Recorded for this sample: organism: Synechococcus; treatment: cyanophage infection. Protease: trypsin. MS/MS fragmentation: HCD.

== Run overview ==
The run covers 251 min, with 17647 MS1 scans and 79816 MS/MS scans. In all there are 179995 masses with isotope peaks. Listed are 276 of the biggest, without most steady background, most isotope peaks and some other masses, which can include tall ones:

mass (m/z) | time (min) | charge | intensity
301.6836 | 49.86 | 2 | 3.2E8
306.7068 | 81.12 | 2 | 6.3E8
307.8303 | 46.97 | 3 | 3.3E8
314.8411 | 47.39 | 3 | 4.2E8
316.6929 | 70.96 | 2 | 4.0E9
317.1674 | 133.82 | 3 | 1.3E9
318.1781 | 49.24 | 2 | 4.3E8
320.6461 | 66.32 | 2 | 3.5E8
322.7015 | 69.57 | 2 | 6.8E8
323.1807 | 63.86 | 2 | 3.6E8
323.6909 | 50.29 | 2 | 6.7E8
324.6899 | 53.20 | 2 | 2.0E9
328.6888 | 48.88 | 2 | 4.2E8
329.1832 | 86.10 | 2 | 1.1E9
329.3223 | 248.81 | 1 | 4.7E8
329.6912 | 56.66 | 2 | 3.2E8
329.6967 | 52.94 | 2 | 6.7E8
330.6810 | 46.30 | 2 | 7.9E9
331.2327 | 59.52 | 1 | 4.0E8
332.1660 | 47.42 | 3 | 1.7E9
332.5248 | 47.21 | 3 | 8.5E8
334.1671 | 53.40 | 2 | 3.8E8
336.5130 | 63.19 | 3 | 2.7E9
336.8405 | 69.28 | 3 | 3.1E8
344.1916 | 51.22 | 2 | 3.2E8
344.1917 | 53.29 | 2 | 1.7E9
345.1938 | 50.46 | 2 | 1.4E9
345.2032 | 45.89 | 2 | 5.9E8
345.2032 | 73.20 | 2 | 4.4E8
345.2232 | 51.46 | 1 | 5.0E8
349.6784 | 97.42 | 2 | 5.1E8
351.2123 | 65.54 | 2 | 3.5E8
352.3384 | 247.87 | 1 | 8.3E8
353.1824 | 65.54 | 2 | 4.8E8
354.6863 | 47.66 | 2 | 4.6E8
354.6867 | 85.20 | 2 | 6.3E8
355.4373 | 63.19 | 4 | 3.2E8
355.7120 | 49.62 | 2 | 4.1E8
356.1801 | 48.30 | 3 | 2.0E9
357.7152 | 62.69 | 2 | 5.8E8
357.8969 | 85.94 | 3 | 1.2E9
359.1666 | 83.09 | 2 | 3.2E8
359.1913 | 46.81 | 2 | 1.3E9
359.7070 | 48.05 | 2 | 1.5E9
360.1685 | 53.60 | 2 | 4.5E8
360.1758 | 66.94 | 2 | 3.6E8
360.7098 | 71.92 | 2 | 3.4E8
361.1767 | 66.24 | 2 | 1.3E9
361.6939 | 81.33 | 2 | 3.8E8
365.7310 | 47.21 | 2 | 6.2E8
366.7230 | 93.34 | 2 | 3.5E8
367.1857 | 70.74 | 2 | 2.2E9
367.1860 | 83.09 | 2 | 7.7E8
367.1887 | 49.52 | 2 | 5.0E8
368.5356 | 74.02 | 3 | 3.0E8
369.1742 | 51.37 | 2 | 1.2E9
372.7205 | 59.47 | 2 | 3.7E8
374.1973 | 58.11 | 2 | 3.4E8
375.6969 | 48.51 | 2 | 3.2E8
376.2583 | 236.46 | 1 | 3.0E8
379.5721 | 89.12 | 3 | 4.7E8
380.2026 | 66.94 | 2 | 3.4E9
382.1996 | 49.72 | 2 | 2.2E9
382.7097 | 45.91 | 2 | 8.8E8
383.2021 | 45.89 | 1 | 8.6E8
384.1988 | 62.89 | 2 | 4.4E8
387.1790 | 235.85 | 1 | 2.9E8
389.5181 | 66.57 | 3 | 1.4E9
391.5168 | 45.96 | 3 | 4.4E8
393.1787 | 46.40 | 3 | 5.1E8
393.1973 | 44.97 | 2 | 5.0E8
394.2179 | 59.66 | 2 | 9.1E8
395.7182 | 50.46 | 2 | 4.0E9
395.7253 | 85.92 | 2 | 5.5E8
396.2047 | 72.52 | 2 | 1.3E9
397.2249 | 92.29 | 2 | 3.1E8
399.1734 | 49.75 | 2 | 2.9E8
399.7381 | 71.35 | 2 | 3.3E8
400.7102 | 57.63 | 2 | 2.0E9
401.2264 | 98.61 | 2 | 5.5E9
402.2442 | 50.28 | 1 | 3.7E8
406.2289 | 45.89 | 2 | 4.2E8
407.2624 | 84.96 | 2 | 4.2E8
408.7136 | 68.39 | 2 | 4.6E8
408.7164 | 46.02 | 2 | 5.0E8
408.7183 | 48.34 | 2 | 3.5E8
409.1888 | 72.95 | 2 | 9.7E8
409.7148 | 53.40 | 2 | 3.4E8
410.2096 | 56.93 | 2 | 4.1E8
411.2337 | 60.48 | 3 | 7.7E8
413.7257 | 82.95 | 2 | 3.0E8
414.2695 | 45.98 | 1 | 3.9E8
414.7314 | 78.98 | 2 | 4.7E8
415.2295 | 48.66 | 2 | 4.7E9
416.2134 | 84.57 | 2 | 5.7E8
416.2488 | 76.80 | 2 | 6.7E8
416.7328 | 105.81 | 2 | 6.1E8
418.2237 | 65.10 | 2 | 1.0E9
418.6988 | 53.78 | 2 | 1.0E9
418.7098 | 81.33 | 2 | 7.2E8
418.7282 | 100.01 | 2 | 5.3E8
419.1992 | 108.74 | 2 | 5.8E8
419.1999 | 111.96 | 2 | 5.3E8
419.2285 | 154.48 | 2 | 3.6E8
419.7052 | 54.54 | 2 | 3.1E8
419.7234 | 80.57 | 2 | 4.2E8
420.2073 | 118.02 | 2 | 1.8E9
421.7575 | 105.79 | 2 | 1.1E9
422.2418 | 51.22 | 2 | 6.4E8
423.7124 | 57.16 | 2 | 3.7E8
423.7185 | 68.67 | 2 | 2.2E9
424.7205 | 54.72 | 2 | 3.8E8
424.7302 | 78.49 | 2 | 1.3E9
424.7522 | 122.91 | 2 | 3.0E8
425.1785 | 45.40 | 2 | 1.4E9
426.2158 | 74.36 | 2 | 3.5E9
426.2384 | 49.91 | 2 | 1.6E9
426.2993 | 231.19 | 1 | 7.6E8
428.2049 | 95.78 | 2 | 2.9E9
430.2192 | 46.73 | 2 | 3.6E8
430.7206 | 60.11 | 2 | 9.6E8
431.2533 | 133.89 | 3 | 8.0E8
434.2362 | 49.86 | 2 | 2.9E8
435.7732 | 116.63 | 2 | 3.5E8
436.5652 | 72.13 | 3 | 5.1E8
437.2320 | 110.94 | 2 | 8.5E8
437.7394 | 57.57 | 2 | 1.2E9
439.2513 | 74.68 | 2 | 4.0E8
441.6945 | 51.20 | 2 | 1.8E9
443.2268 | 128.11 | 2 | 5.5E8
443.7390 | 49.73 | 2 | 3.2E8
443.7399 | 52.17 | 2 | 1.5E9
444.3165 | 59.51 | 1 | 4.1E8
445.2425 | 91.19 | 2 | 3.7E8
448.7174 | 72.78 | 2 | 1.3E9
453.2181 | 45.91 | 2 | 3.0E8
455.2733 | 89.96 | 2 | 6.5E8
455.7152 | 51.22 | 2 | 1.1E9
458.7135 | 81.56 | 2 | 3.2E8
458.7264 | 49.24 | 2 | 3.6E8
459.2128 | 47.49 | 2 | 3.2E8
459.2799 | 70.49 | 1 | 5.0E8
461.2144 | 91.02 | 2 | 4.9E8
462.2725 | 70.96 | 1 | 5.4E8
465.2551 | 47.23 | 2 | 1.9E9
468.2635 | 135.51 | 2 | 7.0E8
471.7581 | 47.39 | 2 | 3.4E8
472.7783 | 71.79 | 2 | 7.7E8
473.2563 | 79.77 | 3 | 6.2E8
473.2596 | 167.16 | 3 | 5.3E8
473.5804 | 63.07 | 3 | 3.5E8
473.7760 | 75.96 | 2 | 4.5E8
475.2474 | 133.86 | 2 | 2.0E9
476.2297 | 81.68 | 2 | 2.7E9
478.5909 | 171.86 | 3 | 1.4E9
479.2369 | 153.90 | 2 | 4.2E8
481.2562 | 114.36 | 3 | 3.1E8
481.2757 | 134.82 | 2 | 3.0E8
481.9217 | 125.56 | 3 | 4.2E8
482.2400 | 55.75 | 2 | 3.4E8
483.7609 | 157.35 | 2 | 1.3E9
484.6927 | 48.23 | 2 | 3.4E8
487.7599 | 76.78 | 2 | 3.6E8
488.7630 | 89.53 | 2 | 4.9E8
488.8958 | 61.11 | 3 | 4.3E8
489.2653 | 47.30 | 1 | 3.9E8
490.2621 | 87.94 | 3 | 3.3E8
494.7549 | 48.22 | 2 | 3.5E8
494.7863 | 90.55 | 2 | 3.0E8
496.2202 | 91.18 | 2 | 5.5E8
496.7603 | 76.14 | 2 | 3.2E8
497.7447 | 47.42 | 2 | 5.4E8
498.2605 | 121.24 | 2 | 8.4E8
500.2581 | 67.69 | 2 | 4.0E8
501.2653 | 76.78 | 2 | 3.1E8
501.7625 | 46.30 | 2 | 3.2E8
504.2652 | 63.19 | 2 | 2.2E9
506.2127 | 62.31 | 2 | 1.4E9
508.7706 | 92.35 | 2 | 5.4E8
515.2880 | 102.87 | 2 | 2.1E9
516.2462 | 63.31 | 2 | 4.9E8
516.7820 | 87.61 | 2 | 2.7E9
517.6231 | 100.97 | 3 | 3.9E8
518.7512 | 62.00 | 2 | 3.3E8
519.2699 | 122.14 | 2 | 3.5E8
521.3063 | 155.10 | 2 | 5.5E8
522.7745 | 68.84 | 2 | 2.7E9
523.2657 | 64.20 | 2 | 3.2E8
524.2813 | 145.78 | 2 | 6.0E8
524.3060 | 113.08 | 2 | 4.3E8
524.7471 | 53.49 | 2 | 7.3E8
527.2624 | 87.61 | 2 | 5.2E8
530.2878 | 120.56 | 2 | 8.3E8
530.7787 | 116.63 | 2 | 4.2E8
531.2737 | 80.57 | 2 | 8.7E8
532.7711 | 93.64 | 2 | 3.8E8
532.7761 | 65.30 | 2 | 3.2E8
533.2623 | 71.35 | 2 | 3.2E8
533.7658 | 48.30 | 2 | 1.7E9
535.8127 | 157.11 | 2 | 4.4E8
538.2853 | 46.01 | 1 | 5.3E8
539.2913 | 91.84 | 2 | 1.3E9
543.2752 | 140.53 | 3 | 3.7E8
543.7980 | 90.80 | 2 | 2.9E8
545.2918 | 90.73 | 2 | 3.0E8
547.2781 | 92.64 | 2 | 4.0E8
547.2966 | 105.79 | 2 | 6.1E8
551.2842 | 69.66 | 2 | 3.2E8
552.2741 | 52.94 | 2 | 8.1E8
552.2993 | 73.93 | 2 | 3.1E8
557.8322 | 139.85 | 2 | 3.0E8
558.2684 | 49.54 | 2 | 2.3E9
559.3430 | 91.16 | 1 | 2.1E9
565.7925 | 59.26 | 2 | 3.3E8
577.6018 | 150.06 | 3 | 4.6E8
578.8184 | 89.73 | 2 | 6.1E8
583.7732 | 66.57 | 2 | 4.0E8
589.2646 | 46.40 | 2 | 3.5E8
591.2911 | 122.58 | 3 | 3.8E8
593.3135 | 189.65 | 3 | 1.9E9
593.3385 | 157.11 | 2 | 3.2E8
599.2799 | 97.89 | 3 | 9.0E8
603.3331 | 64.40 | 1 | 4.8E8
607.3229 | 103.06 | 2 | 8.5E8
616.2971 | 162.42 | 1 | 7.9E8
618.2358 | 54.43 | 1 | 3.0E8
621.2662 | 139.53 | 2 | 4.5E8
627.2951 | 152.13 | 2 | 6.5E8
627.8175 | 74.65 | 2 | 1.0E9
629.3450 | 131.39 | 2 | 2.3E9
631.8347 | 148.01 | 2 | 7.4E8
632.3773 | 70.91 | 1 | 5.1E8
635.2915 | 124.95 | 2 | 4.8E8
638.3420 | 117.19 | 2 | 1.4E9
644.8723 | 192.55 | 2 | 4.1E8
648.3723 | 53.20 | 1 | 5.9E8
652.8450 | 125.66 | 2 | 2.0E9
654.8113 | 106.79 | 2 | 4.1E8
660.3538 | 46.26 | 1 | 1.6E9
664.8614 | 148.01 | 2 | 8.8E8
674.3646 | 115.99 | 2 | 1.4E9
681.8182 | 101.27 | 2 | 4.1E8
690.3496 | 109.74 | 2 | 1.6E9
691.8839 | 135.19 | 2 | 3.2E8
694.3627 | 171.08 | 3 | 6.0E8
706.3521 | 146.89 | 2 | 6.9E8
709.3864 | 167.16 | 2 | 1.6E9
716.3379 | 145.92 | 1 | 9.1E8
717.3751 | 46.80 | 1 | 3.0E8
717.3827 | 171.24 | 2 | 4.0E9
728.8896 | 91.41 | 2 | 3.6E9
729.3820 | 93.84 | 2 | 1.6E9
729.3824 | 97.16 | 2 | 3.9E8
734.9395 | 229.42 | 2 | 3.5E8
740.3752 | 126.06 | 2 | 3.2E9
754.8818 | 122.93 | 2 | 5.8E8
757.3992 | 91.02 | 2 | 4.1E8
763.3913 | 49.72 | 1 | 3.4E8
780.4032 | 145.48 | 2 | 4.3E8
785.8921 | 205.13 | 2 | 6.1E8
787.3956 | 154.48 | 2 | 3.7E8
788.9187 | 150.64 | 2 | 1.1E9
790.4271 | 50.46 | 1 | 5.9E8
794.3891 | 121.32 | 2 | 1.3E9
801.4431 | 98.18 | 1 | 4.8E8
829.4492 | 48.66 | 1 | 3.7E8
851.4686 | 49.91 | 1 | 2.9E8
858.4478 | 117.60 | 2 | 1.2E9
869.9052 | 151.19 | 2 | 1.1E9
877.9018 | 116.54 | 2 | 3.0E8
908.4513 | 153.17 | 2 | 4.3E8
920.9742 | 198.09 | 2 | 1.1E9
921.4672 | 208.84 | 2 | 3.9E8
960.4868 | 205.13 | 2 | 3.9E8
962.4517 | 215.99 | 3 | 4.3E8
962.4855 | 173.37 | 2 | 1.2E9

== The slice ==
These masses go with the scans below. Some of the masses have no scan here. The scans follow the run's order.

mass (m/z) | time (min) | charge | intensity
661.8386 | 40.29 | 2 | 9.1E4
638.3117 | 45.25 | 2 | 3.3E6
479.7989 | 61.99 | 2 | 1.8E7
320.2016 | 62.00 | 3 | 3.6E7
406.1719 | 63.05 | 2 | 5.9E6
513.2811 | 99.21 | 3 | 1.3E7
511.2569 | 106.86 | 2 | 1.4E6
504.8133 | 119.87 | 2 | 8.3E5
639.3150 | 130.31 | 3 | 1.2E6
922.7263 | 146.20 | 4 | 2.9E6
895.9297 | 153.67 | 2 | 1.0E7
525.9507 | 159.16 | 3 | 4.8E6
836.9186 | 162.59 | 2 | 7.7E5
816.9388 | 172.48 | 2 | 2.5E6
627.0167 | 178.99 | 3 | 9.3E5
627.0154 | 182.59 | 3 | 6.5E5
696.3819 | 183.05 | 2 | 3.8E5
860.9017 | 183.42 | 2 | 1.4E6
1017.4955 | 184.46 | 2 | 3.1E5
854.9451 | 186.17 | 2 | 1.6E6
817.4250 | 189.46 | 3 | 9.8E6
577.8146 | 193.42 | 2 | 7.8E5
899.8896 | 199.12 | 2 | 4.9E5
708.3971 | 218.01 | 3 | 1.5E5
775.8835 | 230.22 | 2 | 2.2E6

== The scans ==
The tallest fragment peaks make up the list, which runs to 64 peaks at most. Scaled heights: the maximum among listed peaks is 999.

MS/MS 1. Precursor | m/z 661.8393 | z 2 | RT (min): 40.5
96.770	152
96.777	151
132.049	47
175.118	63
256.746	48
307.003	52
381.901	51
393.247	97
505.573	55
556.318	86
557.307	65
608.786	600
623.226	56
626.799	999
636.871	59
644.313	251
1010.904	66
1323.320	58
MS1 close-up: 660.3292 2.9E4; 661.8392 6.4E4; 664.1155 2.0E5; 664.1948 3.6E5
Assigned peaks: no ion series assigned
Candidates: none found

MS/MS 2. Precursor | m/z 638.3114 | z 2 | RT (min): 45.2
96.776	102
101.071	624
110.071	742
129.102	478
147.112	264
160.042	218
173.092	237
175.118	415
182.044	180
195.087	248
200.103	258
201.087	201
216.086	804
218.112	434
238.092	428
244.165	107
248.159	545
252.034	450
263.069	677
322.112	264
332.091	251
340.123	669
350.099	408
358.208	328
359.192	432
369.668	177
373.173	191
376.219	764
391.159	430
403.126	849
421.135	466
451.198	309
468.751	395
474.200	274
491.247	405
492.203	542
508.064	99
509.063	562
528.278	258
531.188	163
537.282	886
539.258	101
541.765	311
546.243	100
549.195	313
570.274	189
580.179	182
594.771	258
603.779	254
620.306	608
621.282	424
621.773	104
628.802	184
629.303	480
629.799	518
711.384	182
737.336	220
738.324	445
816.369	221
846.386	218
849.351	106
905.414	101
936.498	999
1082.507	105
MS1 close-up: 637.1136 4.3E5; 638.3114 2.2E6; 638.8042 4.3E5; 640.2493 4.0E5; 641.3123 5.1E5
Assigned peaks: 101.071 imm. Q; 110.071 imm. H; 175.118 y1; 322.112 b3-18; 340.123 b3; 468.751 y8^2; 528.278 y9-18^2; 537.282 y9^2; 629.303 p-18^2; 629.799 p-17^2; 711.384 y6; 936.498 y8
Candidates: {"SDHPQHQVATR": 0.90}

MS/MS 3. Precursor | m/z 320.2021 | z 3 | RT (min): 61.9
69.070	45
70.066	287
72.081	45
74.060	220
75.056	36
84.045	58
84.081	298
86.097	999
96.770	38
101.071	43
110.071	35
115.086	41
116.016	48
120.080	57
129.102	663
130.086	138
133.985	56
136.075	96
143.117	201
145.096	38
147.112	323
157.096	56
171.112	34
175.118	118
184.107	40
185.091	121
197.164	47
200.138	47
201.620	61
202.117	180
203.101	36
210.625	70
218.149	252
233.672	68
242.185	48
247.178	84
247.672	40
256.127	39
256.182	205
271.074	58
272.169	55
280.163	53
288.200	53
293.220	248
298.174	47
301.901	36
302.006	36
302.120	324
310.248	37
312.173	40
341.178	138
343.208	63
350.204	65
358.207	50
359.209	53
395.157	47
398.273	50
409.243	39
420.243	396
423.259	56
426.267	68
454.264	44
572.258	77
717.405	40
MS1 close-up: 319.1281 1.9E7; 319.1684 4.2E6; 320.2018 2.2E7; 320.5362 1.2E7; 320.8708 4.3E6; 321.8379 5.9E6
Assigned peaks: 70.066 imm. P; 74.060 y1^2; 84.081 imm. K-17; 86.097 imm. L/I; 129.102 y1-18; 130.086 y1-17; 147.112 y1; 157.096 internal-PS-28; 185.091 internal-PS; 200.138 y2-18; 201.620 y4-18^2; 203.101 internal-TT; 210.625 y4^2; 218.149 y2; 242.185 b2; 280.163 internal-PSI-18; 298.174 internal-PSI; 350.204 y7-18^2; 359.209 y7^2; 398.273 a4; 409.243 b4-17; 420.243 y4; 423.259 y8^2; 426.267 b4; 717.405 y7
Candidates: {"LKPSITTAK": 0.99}

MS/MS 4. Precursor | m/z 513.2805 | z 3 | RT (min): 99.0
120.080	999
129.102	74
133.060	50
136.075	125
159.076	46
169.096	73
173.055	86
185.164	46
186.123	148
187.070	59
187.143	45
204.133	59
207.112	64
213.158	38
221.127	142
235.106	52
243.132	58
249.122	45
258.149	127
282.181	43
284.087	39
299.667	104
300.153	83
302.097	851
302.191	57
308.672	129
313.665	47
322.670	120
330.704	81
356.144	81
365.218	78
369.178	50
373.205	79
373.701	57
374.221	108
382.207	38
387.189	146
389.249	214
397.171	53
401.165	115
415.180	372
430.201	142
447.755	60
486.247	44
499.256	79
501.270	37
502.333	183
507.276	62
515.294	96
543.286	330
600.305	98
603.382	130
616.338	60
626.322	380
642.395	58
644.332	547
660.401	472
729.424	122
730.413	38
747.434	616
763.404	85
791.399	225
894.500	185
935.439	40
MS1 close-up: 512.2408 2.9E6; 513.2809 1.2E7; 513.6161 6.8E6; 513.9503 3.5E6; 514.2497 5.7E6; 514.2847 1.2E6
Assigned peaks: 120.080 imm. F; 129.102 y1-18; 159.076 internal-GT; 186.123 y2-18; 204.133 y2; 207.112 internal-FS-28; 221.127 internal-TF-28; 235.106 internal-FS; 249.122 internal-TF; 302.191 y5^2; 313.665 b6-18^2; 322.670 b6^2; 330.704 y6^2; 365.218 y7-18^2; 374.221 y7^2; 389.249 y3; 430.201 b4; 447.755 y8^2; 502.333 y4; 507.276 p-18^3; 515.294 a5; 543.286 b5; 603.382 y5; 616.338 a6; 626.322 b6-18; 642.395 y6-18; 644.332 b6; 660.401 y6; 729.424 y7-18; 730.413 y7-17; 747.434 y7; 763.404 a7; 791.399 b7; 894.500 y8
Candidates: {"GRDTITFSGTLK(+57.02)GK": 0.70, "another sequence or form": 0.30}

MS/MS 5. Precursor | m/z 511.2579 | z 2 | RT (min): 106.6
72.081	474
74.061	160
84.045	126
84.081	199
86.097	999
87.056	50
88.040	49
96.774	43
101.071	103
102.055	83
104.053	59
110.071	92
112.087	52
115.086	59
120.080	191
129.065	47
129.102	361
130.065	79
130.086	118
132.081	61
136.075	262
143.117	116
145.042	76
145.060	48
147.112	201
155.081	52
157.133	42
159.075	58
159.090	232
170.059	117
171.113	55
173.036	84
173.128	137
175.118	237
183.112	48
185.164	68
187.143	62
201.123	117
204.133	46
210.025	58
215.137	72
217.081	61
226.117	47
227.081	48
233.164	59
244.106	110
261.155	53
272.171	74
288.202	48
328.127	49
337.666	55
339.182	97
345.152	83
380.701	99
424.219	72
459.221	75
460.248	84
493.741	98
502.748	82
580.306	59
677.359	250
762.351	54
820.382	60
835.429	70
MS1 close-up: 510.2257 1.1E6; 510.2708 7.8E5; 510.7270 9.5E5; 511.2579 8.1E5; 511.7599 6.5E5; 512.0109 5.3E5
Assigned peaks: 72.081 imm. V; 74.061 imm. T; 84.081 imm. K-17; 87.056 imm. N; 129.102 y1-18; 130.086 y1-17; 136.075 imm. Y; 147.112 y1; 159.090 imm. W; 244.106 b2; 261.155 y2; 339.182 y6^2; 345.152 b3; 380.701 y7-18^2; 424.219 y3; 502.748 p-17^2; 580.306 y5; 677.359 y6; 835.429 y8
Candidates: {"WGTPGVYNK": 0.99}

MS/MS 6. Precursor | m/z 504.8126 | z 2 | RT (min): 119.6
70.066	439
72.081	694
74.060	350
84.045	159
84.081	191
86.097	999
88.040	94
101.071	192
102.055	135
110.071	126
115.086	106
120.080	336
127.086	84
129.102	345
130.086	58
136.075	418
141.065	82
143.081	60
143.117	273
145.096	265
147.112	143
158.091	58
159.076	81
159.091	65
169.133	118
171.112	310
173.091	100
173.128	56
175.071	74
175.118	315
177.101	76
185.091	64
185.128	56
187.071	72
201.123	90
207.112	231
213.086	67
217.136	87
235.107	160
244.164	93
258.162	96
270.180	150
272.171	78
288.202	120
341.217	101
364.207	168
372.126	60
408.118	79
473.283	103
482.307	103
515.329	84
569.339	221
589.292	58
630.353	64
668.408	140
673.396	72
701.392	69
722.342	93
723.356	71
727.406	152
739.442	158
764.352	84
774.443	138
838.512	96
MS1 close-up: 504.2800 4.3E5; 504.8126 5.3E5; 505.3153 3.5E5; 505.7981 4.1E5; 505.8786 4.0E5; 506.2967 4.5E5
Assigned peaks: 70.066 imm. P; 72.081 imm. V; 86.097 imm. L/I; 143.117 a2; 158.091 y1-17; 171.112 b2; 175.118 y1; 185.091 internal-SP; 270.180 b3; 288.202 y2; 341.217 b4; 482.307 y4; 569.339 y5; 668.408 y6; 739.442 y7; 838.512 y8
Candidates: {"AVVAVSPPLR": 0.99}

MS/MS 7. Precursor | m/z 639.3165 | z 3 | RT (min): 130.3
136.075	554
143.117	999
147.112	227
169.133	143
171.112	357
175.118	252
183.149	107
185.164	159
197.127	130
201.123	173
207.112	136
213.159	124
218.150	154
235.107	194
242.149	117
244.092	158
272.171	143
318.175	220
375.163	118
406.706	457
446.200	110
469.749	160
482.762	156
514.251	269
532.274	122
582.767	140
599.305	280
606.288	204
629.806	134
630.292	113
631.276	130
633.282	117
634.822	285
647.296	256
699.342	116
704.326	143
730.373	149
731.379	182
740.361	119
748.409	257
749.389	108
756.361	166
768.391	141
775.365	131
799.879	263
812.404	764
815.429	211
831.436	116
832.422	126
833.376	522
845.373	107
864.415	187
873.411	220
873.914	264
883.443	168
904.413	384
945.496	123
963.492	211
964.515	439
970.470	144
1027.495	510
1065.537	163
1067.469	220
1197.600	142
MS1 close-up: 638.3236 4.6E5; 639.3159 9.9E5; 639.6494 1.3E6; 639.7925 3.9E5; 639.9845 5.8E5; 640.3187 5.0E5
Assigned peaks: 143.117 a2; 147.112 y1; 171.112 b2; 201.123 y2-17; 207.112 internal-FS-28; 218.150 y2; 235.107 internal-FS; 242.149 internal-AGL; 244.092 internal-NE; 406.706 y8^2; 514.251 y11^2; 599.305 y13^2; 630.292 b6-18; 634.822 y14^2; 699.342 y15^2; 748.409 y8-64; 756.361 y16^2; 799.879 y17^2; 812.404 y8; 864.415 y18-18^2; 873.411 y18^2; 873.914 y18^2 isotope; 883.443 y9; 963.492 y11-64; 970.470 y10; 1027.495 y11; 1197.600 y13
Candidates: {"GIFSNEAGLGSAPM(+15.99)AHAAAK": 0.99}

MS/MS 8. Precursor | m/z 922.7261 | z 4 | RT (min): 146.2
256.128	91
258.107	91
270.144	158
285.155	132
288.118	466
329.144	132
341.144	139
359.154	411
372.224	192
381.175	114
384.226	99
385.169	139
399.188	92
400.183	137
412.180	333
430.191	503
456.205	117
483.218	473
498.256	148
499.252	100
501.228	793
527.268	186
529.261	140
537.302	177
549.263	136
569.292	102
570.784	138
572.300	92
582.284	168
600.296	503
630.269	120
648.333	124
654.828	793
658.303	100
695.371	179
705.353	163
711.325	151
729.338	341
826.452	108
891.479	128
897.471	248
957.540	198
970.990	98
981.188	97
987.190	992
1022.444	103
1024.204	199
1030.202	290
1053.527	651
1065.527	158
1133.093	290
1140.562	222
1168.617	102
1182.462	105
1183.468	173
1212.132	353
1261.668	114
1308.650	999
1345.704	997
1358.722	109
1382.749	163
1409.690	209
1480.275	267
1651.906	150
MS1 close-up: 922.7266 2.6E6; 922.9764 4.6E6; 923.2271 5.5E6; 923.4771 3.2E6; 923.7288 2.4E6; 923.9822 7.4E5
Assigned peaks: 256.128 internal-SAP; 258.107 internal-DAA; 270.144 internal-PTA; 285.155 internal-AAAA; 288.118 b3; 329.144 internal-DAAA; 341.144 b4-18; 359.154 b4; 372.224 y3; 399.188 internal-EPTA; 412.180 b5-18; 430.191 b5; 483.218 b6-18; 501.228 b6; 527.268 y10^2; 537.302 internal-PTAPAV; 570.784 y11^2; 572.300 a7; 582.284 b7-18; 600.296 b7; 654.828 y13^2; 705.353 y14^2; 711.325 b8-18; 729.338 b8; 897.471 y27^3; 970.990 y19^2; 987.190 y30^3; 1030.202 y31^3; 1053.527 y10; 1133.093 y22^2; 1140.562 y11; 1168.617 y23^2; 1212.132 y24^2; 1261.668 y25^2; 1308.650 y13; 1345.704 y27^2; 1409.690 y14; 1480.275 y30^2
Candidates: {"TDAAAAVEPTAPAVSAPVKPTVSFTPASPSSSSHVKPQ": 0.90}

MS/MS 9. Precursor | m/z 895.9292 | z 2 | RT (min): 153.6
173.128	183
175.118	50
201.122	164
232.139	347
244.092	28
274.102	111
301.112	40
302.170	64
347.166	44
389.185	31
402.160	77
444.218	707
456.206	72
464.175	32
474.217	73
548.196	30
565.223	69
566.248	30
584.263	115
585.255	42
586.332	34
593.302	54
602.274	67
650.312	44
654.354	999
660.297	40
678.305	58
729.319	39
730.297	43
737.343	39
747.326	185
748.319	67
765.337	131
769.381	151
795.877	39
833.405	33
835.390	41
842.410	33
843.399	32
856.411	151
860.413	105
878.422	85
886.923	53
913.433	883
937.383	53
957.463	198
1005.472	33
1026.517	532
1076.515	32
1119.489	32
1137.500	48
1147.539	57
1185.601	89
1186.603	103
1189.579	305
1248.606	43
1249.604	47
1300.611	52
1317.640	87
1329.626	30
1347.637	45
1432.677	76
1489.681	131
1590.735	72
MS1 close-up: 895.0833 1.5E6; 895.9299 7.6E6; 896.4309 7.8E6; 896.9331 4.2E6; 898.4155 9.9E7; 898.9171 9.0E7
Assigned peaks: 173.128 a2; 175.118 y1; 201.122 b2; 232.139 y2; 244.092 internal-DQ; 274.102 internal-TGD; 301.112 internal-GDQ; 302.170 b3; 347.166 y3; 402.160 internal-TGDQ; 444.218 y4; 456.206 b5-18; 464.175 internal-GDQY; 474.217 b5; 584.263 b6-18; 585.255 b6-17; 602.274 b6; 650.312 y12-18^2; 654.354 y6; 737.343 a7; 747.326 b7-18; 765.337 b7; 769.381 y7; 795.877 y15^2; 843.399 y16-18^2; 856.411 y8; 860.413 b8-18; 878.422 b8; 886.923 p-18^2; 913.433 y9; 1026.517 y10; 1119.489 b11-18; 1137.500 b11; 1189.579 y11; 1300.611 y12-17; 1317.640 y12; 1329.626 b13-18; 1347.637 b13; 1432.677 y13; 1489.681 y14; 1590.735 y15
Candidates: {"SLTGDQYLGSDPLPDGR": 0.99}

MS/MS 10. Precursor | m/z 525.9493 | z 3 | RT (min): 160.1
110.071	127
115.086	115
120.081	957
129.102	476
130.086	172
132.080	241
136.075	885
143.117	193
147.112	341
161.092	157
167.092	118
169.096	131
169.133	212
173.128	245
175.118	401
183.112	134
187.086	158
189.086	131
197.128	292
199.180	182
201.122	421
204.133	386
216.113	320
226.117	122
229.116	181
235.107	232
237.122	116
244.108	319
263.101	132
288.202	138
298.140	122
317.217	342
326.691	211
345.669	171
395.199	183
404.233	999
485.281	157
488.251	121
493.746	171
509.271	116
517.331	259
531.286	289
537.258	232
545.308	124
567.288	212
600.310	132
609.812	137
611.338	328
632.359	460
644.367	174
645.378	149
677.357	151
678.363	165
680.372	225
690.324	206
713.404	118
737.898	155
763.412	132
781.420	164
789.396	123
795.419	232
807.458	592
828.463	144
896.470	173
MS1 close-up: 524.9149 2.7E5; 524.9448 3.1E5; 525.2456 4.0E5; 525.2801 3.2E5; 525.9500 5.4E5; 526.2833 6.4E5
Assigned peaks: no ion series assigned
Candidates: none found

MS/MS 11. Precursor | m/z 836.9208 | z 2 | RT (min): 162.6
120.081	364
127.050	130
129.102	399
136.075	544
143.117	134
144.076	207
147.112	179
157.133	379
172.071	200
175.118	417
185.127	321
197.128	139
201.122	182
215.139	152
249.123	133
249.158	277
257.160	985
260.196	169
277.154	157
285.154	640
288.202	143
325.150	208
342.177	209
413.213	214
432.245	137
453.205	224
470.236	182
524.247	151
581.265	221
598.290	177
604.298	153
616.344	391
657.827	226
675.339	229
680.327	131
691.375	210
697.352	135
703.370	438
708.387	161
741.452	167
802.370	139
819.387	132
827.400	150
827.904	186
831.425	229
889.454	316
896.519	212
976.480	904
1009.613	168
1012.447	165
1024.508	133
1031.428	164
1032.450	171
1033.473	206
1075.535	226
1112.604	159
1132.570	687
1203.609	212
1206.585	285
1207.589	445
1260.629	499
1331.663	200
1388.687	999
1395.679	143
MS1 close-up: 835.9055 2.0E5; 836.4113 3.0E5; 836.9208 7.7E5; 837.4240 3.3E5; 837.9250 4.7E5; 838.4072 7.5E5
Assigned peaks: 144.076 a1; 172.071 b1; 175.118 y1; 257.160 a2; 285.154 b2; 288.202 y2; 325.150 b3-17; 342.177 b3; 413.213 b4; 453.205 b5-17; 470.236 b5; 524.247 b6-17; 581.265 b7-17; 598.290 b7; 616.344 y6; 657.827 y14-17^2; 680.327 b8-17; 703.370 y7; 889.454 y8; 976.480 y9; 1132.570 y11; 1203.609 y12; 1260.629 y13; 1331.663 y14; 1388.687 y15
Candidates: {"(+57.02)-NLGAGAGVSWSPSSGLR": 0.35, "another sequence or form": 0.65}

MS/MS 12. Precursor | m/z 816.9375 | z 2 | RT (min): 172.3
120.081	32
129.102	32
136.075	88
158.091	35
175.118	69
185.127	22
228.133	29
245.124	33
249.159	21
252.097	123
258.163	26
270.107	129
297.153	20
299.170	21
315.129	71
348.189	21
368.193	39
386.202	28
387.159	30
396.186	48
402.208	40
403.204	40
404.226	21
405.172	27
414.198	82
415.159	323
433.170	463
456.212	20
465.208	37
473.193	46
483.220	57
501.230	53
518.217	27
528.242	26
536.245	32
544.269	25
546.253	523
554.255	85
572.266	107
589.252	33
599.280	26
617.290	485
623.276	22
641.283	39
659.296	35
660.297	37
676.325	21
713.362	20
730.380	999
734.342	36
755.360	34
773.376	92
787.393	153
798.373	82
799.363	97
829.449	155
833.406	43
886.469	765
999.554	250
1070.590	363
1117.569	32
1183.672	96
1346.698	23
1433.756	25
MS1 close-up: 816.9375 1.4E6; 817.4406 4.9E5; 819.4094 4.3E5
Assigned peaks: no ion series assigned
Candidates: unassigned

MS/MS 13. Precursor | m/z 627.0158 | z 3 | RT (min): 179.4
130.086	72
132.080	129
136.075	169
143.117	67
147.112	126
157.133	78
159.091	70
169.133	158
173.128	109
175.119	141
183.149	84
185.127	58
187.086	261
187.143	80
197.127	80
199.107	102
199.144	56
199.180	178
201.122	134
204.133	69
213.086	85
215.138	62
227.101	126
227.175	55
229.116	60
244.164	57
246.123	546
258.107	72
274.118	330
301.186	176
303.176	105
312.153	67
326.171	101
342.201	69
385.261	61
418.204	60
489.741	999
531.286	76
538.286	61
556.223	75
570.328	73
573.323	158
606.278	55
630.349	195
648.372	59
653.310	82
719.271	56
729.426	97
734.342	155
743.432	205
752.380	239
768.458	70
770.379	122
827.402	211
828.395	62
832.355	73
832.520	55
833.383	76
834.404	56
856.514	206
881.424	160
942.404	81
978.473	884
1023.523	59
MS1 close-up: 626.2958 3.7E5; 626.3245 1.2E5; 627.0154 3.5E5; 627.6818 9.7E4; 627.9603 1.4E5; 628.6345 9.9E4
Assigned peaks: 130.086 y1-17; 136.075 imm. Y; 147.112 y1; 199.180 a2; 227.175 b2; 342.201 b3; 573.323 y5; 743.432 y7; 827.402 b6; 856.514 y8; 1023.523 b8
Candidates: {"ILDH(+57.02)YQPVLGLPDTLK": 0.30, "another sequence or form": 0.70}

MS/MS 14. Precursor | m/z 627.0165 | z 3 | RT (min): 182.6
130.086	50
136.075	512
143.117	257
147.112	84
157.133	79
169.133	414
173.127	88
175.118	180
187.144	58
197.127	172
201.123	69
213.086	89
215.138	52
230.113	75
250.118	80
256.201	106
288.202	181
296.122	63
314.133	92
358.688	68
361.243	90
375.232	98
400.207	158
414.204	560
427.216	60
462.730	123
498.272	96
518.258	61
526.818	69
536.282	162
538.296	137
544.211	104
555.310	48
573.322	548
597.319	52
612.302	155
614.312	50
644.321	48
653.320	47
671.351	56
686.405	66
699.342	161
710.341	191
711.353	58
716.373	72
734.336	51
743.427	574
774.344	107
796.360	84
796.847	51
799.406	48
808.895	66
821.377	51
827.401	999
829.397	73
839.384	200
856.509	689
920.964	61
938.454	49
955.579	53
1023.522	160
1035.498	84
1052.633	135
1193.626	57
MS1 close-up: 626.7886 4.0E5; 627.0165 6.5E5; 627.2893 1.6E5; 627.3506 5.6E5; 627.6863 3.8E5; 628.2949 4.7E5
Assigned peaks: 130.086 y1-17; 136.075 imm. Y; 147.112 y1; 169.133 internal-PV-28; 187.144 internal-TL-28; 197.127 internal-PV; 213.086 internal-PD; 215.138 internal-TL; 296.122 internal-PDT-18; 314.133 internal-PDT; 361.243 y3; 414.204 b6^2; 427.216 internal-LPDT; 462.730 b7^2; 526.818 y10^2; 536.282 b4; 555.310 y5-18; 573.322 y5; 597.319 b10^2; 671.351 a5; 686.405 y6; 699.342 b5; 743.427 y7; 799.406 a6; 827.401 b6; 856.509 y8; 955.579 y9; 1023.522 b8; 1052.633 y10; 1193.626 b10
Candidates: {"ILDH(+57.02)YQPVLGLPDTLK": 0.35, "(+57.02)-ILDHYQPVLGLPDTLK": 0.25, "ILD(+57.02)HYQPVLGLPDTLK": 0.10, "another sequence or form": 0.30}
Too few site-determining ions to place the modification firmly.

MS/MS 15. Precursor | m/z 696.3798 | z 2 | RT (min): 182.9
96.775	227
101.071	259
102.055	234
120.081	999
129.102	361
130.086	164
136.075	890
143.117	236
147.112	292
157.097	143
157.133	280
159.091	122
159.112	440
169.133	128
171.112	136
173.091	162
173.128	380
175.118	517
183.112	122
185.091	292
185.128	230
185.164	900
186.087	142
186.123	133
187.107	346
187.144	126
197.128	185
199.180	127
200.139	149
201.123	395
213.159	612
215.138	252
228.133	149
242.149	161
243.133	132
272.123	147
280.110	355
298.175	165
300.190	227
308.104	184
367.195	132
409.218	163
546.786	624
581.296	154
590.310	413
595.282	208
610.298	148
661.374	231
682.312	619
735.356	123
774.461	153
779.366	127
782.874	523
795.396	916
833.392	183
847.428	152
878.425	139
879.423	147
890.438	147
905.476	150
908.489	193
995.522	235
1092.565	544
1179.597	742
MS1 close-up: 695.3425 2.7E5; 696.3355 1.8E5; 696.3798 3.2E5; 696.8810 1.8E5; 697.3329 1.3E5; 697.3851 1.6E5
Assigned peaks: 120.081 imm. F; 157.097 internal-SP-28; 173.128 internal-IS-28; 175.118 y1; 183.112 internal-IS-18; 185.091 internal-SP; 185.164 a2; 201.123 internal-IS; 213.159 b2; 272.123 internal-SPS; 298.175 internal-ISP; 300.190 b3; 409.218 y3; 546.786 y10^2; 581.296 y11-18^2; 595.282 y5; 682.312 y6; 795.396 y7; 995.522 y9; 1092.565 y10; 1179.597 y11
Candidates: {"VISPSILSADFSR": 0.99}

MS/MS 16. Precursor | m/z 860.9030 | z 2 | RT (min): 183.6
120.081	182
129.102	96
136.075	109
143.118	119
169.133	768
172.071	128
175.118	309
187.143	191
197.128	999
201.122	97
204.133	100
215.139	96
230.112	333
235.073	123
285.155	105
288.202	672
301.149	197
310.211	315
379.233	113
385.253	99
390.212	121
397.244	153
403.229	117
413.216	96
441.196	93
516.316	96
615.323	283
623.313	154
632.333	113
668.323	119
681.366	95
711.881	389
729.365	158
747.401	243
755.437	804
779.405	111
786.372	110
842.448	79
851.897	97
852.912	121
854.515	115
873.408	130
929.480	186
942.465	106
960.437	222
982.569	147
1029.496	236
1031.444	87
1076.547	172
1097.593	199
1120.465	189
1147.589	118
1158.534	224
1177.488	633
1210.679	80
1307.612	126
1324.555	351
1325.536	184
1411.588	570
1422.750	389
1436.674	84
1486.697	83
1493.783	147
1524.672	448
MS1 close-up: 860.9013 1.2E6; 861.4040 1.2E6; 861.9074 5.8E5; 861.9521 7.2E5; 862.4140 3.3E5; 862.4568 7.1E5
Assigned peaks: 120.081 imm. F; 136.075 imm. Y; 169.133 a2; 175.118 y1; 197.128 b2; 201.122 internal-LS; 288.202 y2; 310.211 b3; 379.233 b4-18; 397.244 b4; 403.229 y3; 623.313 y5; 786.372 y6; 851.897 p-18^2; 873.408 y7; 960.437 y8; 1120.465 y9; 1177.488 y10; 1324.555 y11; 1411.588 y12; 1524.672 y13
Candidates: {"PVLSFGC(+57.02)SSYGYDLR": 0.99}

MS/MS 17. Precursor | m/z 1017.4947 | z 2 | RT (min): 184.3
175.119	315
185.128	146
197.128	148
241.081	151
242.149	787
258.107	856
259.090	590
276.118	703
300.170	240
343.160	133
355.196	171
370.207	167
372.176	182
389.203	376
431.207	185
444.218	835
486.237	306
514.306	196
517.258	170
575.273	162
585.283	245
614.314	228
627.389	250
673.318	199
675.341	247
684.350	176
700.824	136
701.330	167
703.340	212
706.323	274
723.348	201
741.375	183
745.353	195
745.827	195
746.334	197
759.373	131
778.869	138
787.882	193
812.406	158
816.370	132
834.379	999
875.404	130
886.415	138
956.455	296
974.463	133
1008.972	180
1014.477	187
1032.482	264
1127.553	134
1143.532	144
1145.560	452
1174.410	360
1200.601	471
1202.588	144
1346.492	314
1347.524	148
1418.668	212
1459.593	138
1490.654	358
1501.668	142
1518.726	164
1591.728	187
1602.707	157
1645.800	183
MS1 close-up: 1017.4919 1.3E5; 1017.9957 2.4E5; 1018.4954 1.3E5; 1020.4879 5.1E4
Assigned peaks: 185.128 internal-AL; 242.149 internal-LQ; 258.107 y2-18; 259.090 y2-17; 276.118 y2; 343.160 internal-DVGA; 355.196 internal-PSAV; 370.207 internal-GALQ; 372.176 y3-17; 389.203 y3; 486.237 b5; 517.258 y5; 585.283 internal-PTLGTD; 706.323 b7; 816.370 b8-18; 834.379 b8; 1008.972 p-17^2; 1014.477 b10-18; 1032.482 b10; 1127.553 b11-18; 1145.560 b11; 1200.601 y12; 1202.588 b12; 1418.668 b14; 1645.800 b17
Candidates: {"MPSAVGYQPTLGTDVGALQE": 0.95}

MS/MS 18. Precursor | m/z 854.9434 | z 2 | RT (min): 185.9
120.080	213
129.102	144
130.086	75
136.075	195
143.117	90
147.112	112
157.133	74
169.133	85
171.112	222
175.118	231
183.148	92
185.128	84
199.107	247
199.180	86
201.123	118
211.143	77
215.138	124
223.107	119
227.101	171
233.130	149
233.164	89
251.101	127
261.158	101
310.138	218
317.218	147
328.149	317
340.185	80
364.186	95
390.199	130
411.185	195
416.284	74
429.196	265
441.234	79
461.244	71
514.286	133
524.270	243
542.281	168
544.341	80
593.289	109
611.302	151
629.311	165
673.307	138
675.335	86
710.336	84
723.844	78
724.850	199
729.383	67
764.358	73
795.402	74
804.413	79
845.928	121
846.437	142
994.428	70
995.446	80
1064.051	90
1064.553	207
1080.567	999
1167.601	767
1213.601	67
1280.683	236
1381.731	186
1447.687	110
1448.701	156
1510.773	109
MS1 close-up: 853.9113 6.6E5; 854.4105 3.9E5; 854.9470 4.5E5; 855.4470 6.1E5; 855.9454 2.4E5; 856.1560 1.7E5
Assigned peaks: 120.080 imm. F; 129.102 y1-18; 130.086 y1-17; 136.075 imm. Y; 147.112 y1; 171.112 a2; 199.107 b2; 201.123 internal-LS; 215.138 internal-TL; 227.101 internal-PE; 310.138 b3-18; 317.218 y3; 328.149 b3; 411.185 b4-18; 416.284 y4; 429.196 b4; 441.234 internal-PETL; 514.286 a5; 524.270 b5-18; 542.281 b5; 544.341 y5; 611.302 b6-18; 629.311 b6; 764.358 internal-PYFEQV; 804.413 y14^2; 845.928 p-18^2; 846.437 p-18^2 isotope; 1080.567 y9; 1167.601 y10; 1280.683 y11; 1381.731 y12; 1510.773 y13
Candidates: {"TPETLSPYFEQVGLK": 0.99}

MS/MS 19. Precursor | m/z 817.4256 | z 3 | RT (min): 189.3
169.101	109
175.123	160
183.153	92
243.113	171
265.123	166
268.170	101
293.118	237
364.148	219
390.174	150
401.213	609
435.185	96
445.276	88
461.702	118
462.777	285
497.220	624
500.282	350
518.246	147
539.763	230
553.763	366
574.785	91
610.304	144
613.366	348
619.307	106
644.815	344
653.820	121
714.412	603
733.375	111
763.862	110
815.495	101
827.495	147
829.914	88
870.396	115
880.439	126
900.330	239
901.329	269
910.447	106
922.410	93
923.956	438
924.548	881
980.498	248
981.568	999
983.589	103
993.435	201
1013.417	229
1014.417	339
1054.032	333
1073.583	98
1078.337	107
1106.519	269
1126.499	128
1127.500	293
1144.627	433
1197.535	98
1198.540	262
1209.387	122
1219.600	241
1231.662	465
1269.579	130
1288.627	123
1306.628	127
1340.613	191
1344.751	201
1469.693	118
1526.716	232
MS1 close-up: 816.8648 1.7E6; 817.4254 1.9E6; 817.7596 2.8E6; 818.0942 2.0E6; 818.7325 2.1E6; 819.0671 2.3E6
Assigned peaks: 401.213 y3; 462.777 y8^2; 497.220 b10^2; 500.282 y4; 553.763 b11^2; 610.304 b12^2; 613.366 y5; 644.815 b13-18^2; 653.820 b13^2; 714.412 y6; 763.862 b15^2; 827.495 y7; 910.447 b18-18^2; 924.548 y8; 981.568 y9; 993.435 b10; 1106.519 b11; 1144.627 y10; 1219.600 b12; 1231.662 y11; 1288.627 b13-18; 1306.628 b13; 1344.751 y12; 1469.693 b14; 1526.716 b15
Candidates: {"APVGSSNHNEILSYGPLTLVPER": 0.99}

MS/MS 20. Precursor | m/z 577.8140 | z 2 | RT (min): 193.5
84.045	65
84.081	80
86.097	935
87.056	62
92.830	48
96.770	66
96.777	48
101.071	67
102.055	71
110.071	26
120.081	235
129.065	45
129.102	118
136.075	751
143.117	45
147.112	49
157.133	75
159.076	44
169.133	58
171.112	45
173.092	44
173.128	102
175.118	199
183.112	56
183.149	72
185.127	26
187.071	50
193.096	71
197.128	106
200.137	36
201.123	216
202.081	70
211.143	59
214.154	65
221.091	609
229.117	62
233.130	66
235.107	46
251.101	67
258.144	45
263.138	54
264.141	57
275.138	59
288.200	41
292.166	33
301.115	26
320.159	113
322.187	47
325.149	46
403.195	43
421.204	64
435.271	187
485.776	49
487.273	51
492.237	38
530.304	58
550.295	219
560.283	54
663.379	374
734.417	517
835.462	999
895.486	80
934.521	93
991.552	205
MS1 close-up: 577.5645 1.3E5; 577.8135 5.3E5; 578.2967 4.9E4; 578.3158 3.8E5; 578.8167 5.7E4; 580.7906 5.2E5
Assigned peaks: 86.097 imm. L/I; 120.081 imm. F; 136.075 imm. Y; 157.133 internal-AI-28; 173.092 internal-TA; 173.128 internal-VT-28; 175.118 y1; 183.112 internal-VT-18; 185.127 internal-AI; 193.096 a2; 201.123 internal-VT; 221.091 b2; 229.117 internal-ID; 258.144 internal-GVT; 292.166 a3; 320.159 b3; 322.187 y2; 403.195 b4-18; 421.204 b4; 435.271 y3; 487.273 y9-18^2; 550.295 y4; 663.379 y5; 734.417 y6; 835.462 y7; 991.552 y9
Candidates: {"YGVTAIDLFR": 0.99}

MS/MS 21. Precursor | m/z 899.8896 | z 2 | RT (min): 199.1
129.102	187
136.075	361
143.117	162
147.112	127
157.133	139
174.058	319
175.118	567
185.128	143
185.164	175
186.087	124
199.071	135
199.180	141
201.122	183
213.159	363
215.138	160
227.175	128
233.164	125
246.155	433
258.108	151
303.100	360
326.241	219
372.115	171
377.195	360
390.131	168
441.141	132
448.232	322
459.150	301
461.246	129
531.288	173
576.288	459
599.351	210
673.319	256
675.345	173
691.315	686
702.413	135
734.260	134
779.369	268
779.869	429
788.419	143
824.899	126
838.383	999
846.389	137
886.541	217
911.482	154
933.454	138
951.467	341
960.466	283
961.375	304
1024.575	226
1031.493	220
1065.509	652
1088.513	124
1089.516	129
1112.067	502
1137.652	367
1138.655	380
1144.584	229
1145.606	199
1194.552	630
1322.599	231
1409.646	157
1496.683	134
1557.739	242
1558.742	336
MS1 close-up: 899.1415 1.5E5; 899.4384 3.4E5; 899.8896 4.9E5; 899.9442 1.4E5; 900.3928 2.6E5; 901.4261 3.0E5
Assigned peaks: 174.058 b1; 175.118 y1; 246.155 y2; 258.108 internal-QE; 303.100 b2; 377.195 y3; 390.131 b3; 448.232 y4; 459.150 b4-18; 576.288 y5; 691.315 y6; 734.260 b6; 838.383 y7; 933.454 y8-18; 951.467 y8; 1065.509 y9; 1194.552 y10; 1322.599 y11; 1409.646 y12; 1496.683 y13
Candidates: {"(+42.01)-MESSQENLFDQAMAR": 0.99}

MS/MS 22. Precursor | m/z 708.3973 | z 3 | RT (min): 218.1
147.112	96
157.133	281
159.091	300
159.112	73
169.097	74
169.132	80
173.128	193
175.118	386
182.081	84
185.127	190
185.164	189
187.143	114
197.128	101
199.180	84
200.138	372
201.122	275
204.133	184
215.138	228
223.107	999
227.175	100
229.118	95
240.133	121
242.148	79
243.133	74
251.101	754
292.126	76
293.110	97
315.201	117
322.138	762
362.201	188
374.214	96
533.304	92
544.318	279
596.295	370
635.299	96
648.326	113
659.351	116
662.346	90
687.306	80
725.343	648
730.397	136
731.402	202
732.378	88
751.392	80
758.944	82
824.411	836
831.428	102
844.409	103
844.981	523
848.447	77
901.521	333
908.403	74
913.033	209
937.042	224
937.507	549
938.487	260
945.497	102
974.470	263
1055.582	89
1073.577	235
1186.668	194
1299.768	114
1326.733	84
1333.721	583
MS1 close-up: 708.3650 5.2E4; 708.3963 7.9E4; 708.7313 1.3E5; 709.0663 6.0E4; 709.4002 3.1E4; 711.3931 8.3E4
Assigned peaks: 147.112 y1; 157.133 internal-AI-28; 169.132 internal-PV-28; 173.128 internal-SI-28; 185.127 internal-AI; 197.128 internal-PV; 199.180 internal-IL-28; 200.138 internal-AK; 201.122 internal-SI; 204.133 y2; 223.107 a2; 227.175 internal-IL; 229.118 internal-VE; 242.148 internal-AIG; 251.101 b2; 292.126 internal-SFG; 322.138 b3; 362.201 y4; 596.295 y6; 662.346 b7; 725.343 y7; 824.411 y8; 844.981 y17^2; 901.521 y18^2; 937.042 y19^2; 1055.582 b11-18; 1186.668 b12; 1299.768 b13; 1333.721 y13
Candidates: {"SYAIGVAKPVSILVESFGTGK": 0.99}

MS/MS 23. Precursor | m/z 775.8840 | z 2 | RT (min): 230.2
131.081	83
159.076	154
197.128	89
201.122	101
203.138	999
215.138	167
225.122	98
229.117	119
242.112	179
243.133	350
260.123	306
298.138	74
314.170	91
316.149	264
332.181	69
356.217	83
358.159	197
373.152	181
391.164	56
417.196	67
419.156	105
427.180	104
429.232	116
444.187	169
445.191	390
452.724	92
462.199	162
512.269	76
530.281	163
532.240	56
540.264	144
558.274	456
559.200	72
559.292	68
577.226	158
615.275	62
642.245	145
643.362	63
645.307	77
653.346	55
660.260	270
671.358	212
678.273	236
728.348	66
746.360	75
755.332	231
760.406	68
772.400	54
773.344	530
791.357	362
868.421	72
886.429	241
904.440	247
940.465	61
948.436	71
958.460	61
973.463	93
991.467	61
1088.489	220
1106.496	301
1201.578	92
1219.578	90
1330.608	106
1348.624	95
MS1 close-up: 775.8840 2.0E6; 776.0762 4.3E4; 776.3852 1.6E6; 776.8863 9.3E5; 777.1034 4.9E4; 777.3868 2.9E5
Assigned peaks: 131.081 a2; 159.076 b2; 197.128 internal-TI-18; 201.122 internal-LS; 203.138 y2; 215.138 internal-TI; 225.122 internal-LE-18; 229.117 internal-DL; 242.112 b3-18; 243.133 internal-LE; 260.123 b3; 298.138 internal-LSD-18; 314.170 y3-18; 316.149 internal-LSD; 332.181 y3; 356.217 internal-LEL; 358.159 internal-DLE; 373.152 b4-18; 391.164 b4; 419.156 internal-TMAD; 429.232 internal-ILSD; 444.187 b5-18; 445.191 internal-SDLE; 462.199 b5; 577.226 b6; 660.260 b7-18; 678.273 b7; 760.406 y7; 773.344 b8-18; 791.357 b8; 886.429 b9-18; 904.440 b9; 973.463 b10-18; 991.467 b10; 1088.489 b11-18; 1106.496 b11; 1201.578 b12-18; 1219.578 b12; 1330.608 b13-18; 1348.624 b13
Candidates: {"SATMADTILSDLELA": 0.99}

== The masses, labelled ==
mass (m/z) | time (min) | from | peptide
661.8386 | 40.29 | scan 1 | unlabelled
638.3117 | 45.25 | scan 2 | SDHPQHQVATR
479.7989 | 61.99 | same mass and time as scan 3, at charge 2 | LKPSITTAK
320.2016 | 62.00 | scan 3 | LKPSITTAK
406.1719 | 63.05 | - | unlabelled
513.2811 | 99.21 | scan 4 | GRDTITFSGTLK(+57.02)GK (uncertain)
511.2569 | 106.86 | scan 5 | WGTPGVYNK
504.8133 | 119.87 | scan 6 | AVVAVSPPLR
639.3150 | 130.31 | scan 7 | GIFSNEAGLGSAPM(+15.99)AHAAAK
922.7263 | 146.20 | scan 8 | TDAAAAVEPTAPAVSAPVKPTVSFTPASPSSSSHVKPQ
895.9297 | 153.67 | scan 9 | SLTGDQYLGSDPLPDGR
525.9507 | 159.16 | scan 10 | unlabelled
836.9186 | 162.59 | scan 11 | (+57.02)-NLGAGAGVSWSPSSGLR (only a guess)
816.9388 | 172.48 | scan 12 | unlabelled
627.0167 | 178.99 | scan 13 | ILDH(+57.02)YQPVLGLPDTLK (only a guess)
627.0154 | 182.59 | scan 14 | ILDH(+57.02)YQPVLGLPDTLK (only a guess)
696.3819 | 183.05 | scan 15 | VISPSILSADFSR
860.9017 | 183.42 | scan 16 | PVLSFGC(+57.02)SSYGYDLR
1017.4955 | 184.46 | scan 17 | MPSAVGYQPTLGTDVGALQE
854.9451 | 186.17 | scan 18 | TPETLSPYFEQVGLK
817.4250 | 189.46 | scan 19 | APVGSSNHNEILSYGPLTLVPER
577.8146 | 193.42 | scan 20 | YGVTAIDLFR
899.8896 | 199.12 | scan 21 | (+42.01)-MESSQENLFDQAMAR
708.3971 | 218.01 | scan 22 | SYAIGVAKPVSILVESFGTGK
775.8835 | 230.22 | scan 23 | SATMADTILSDLELA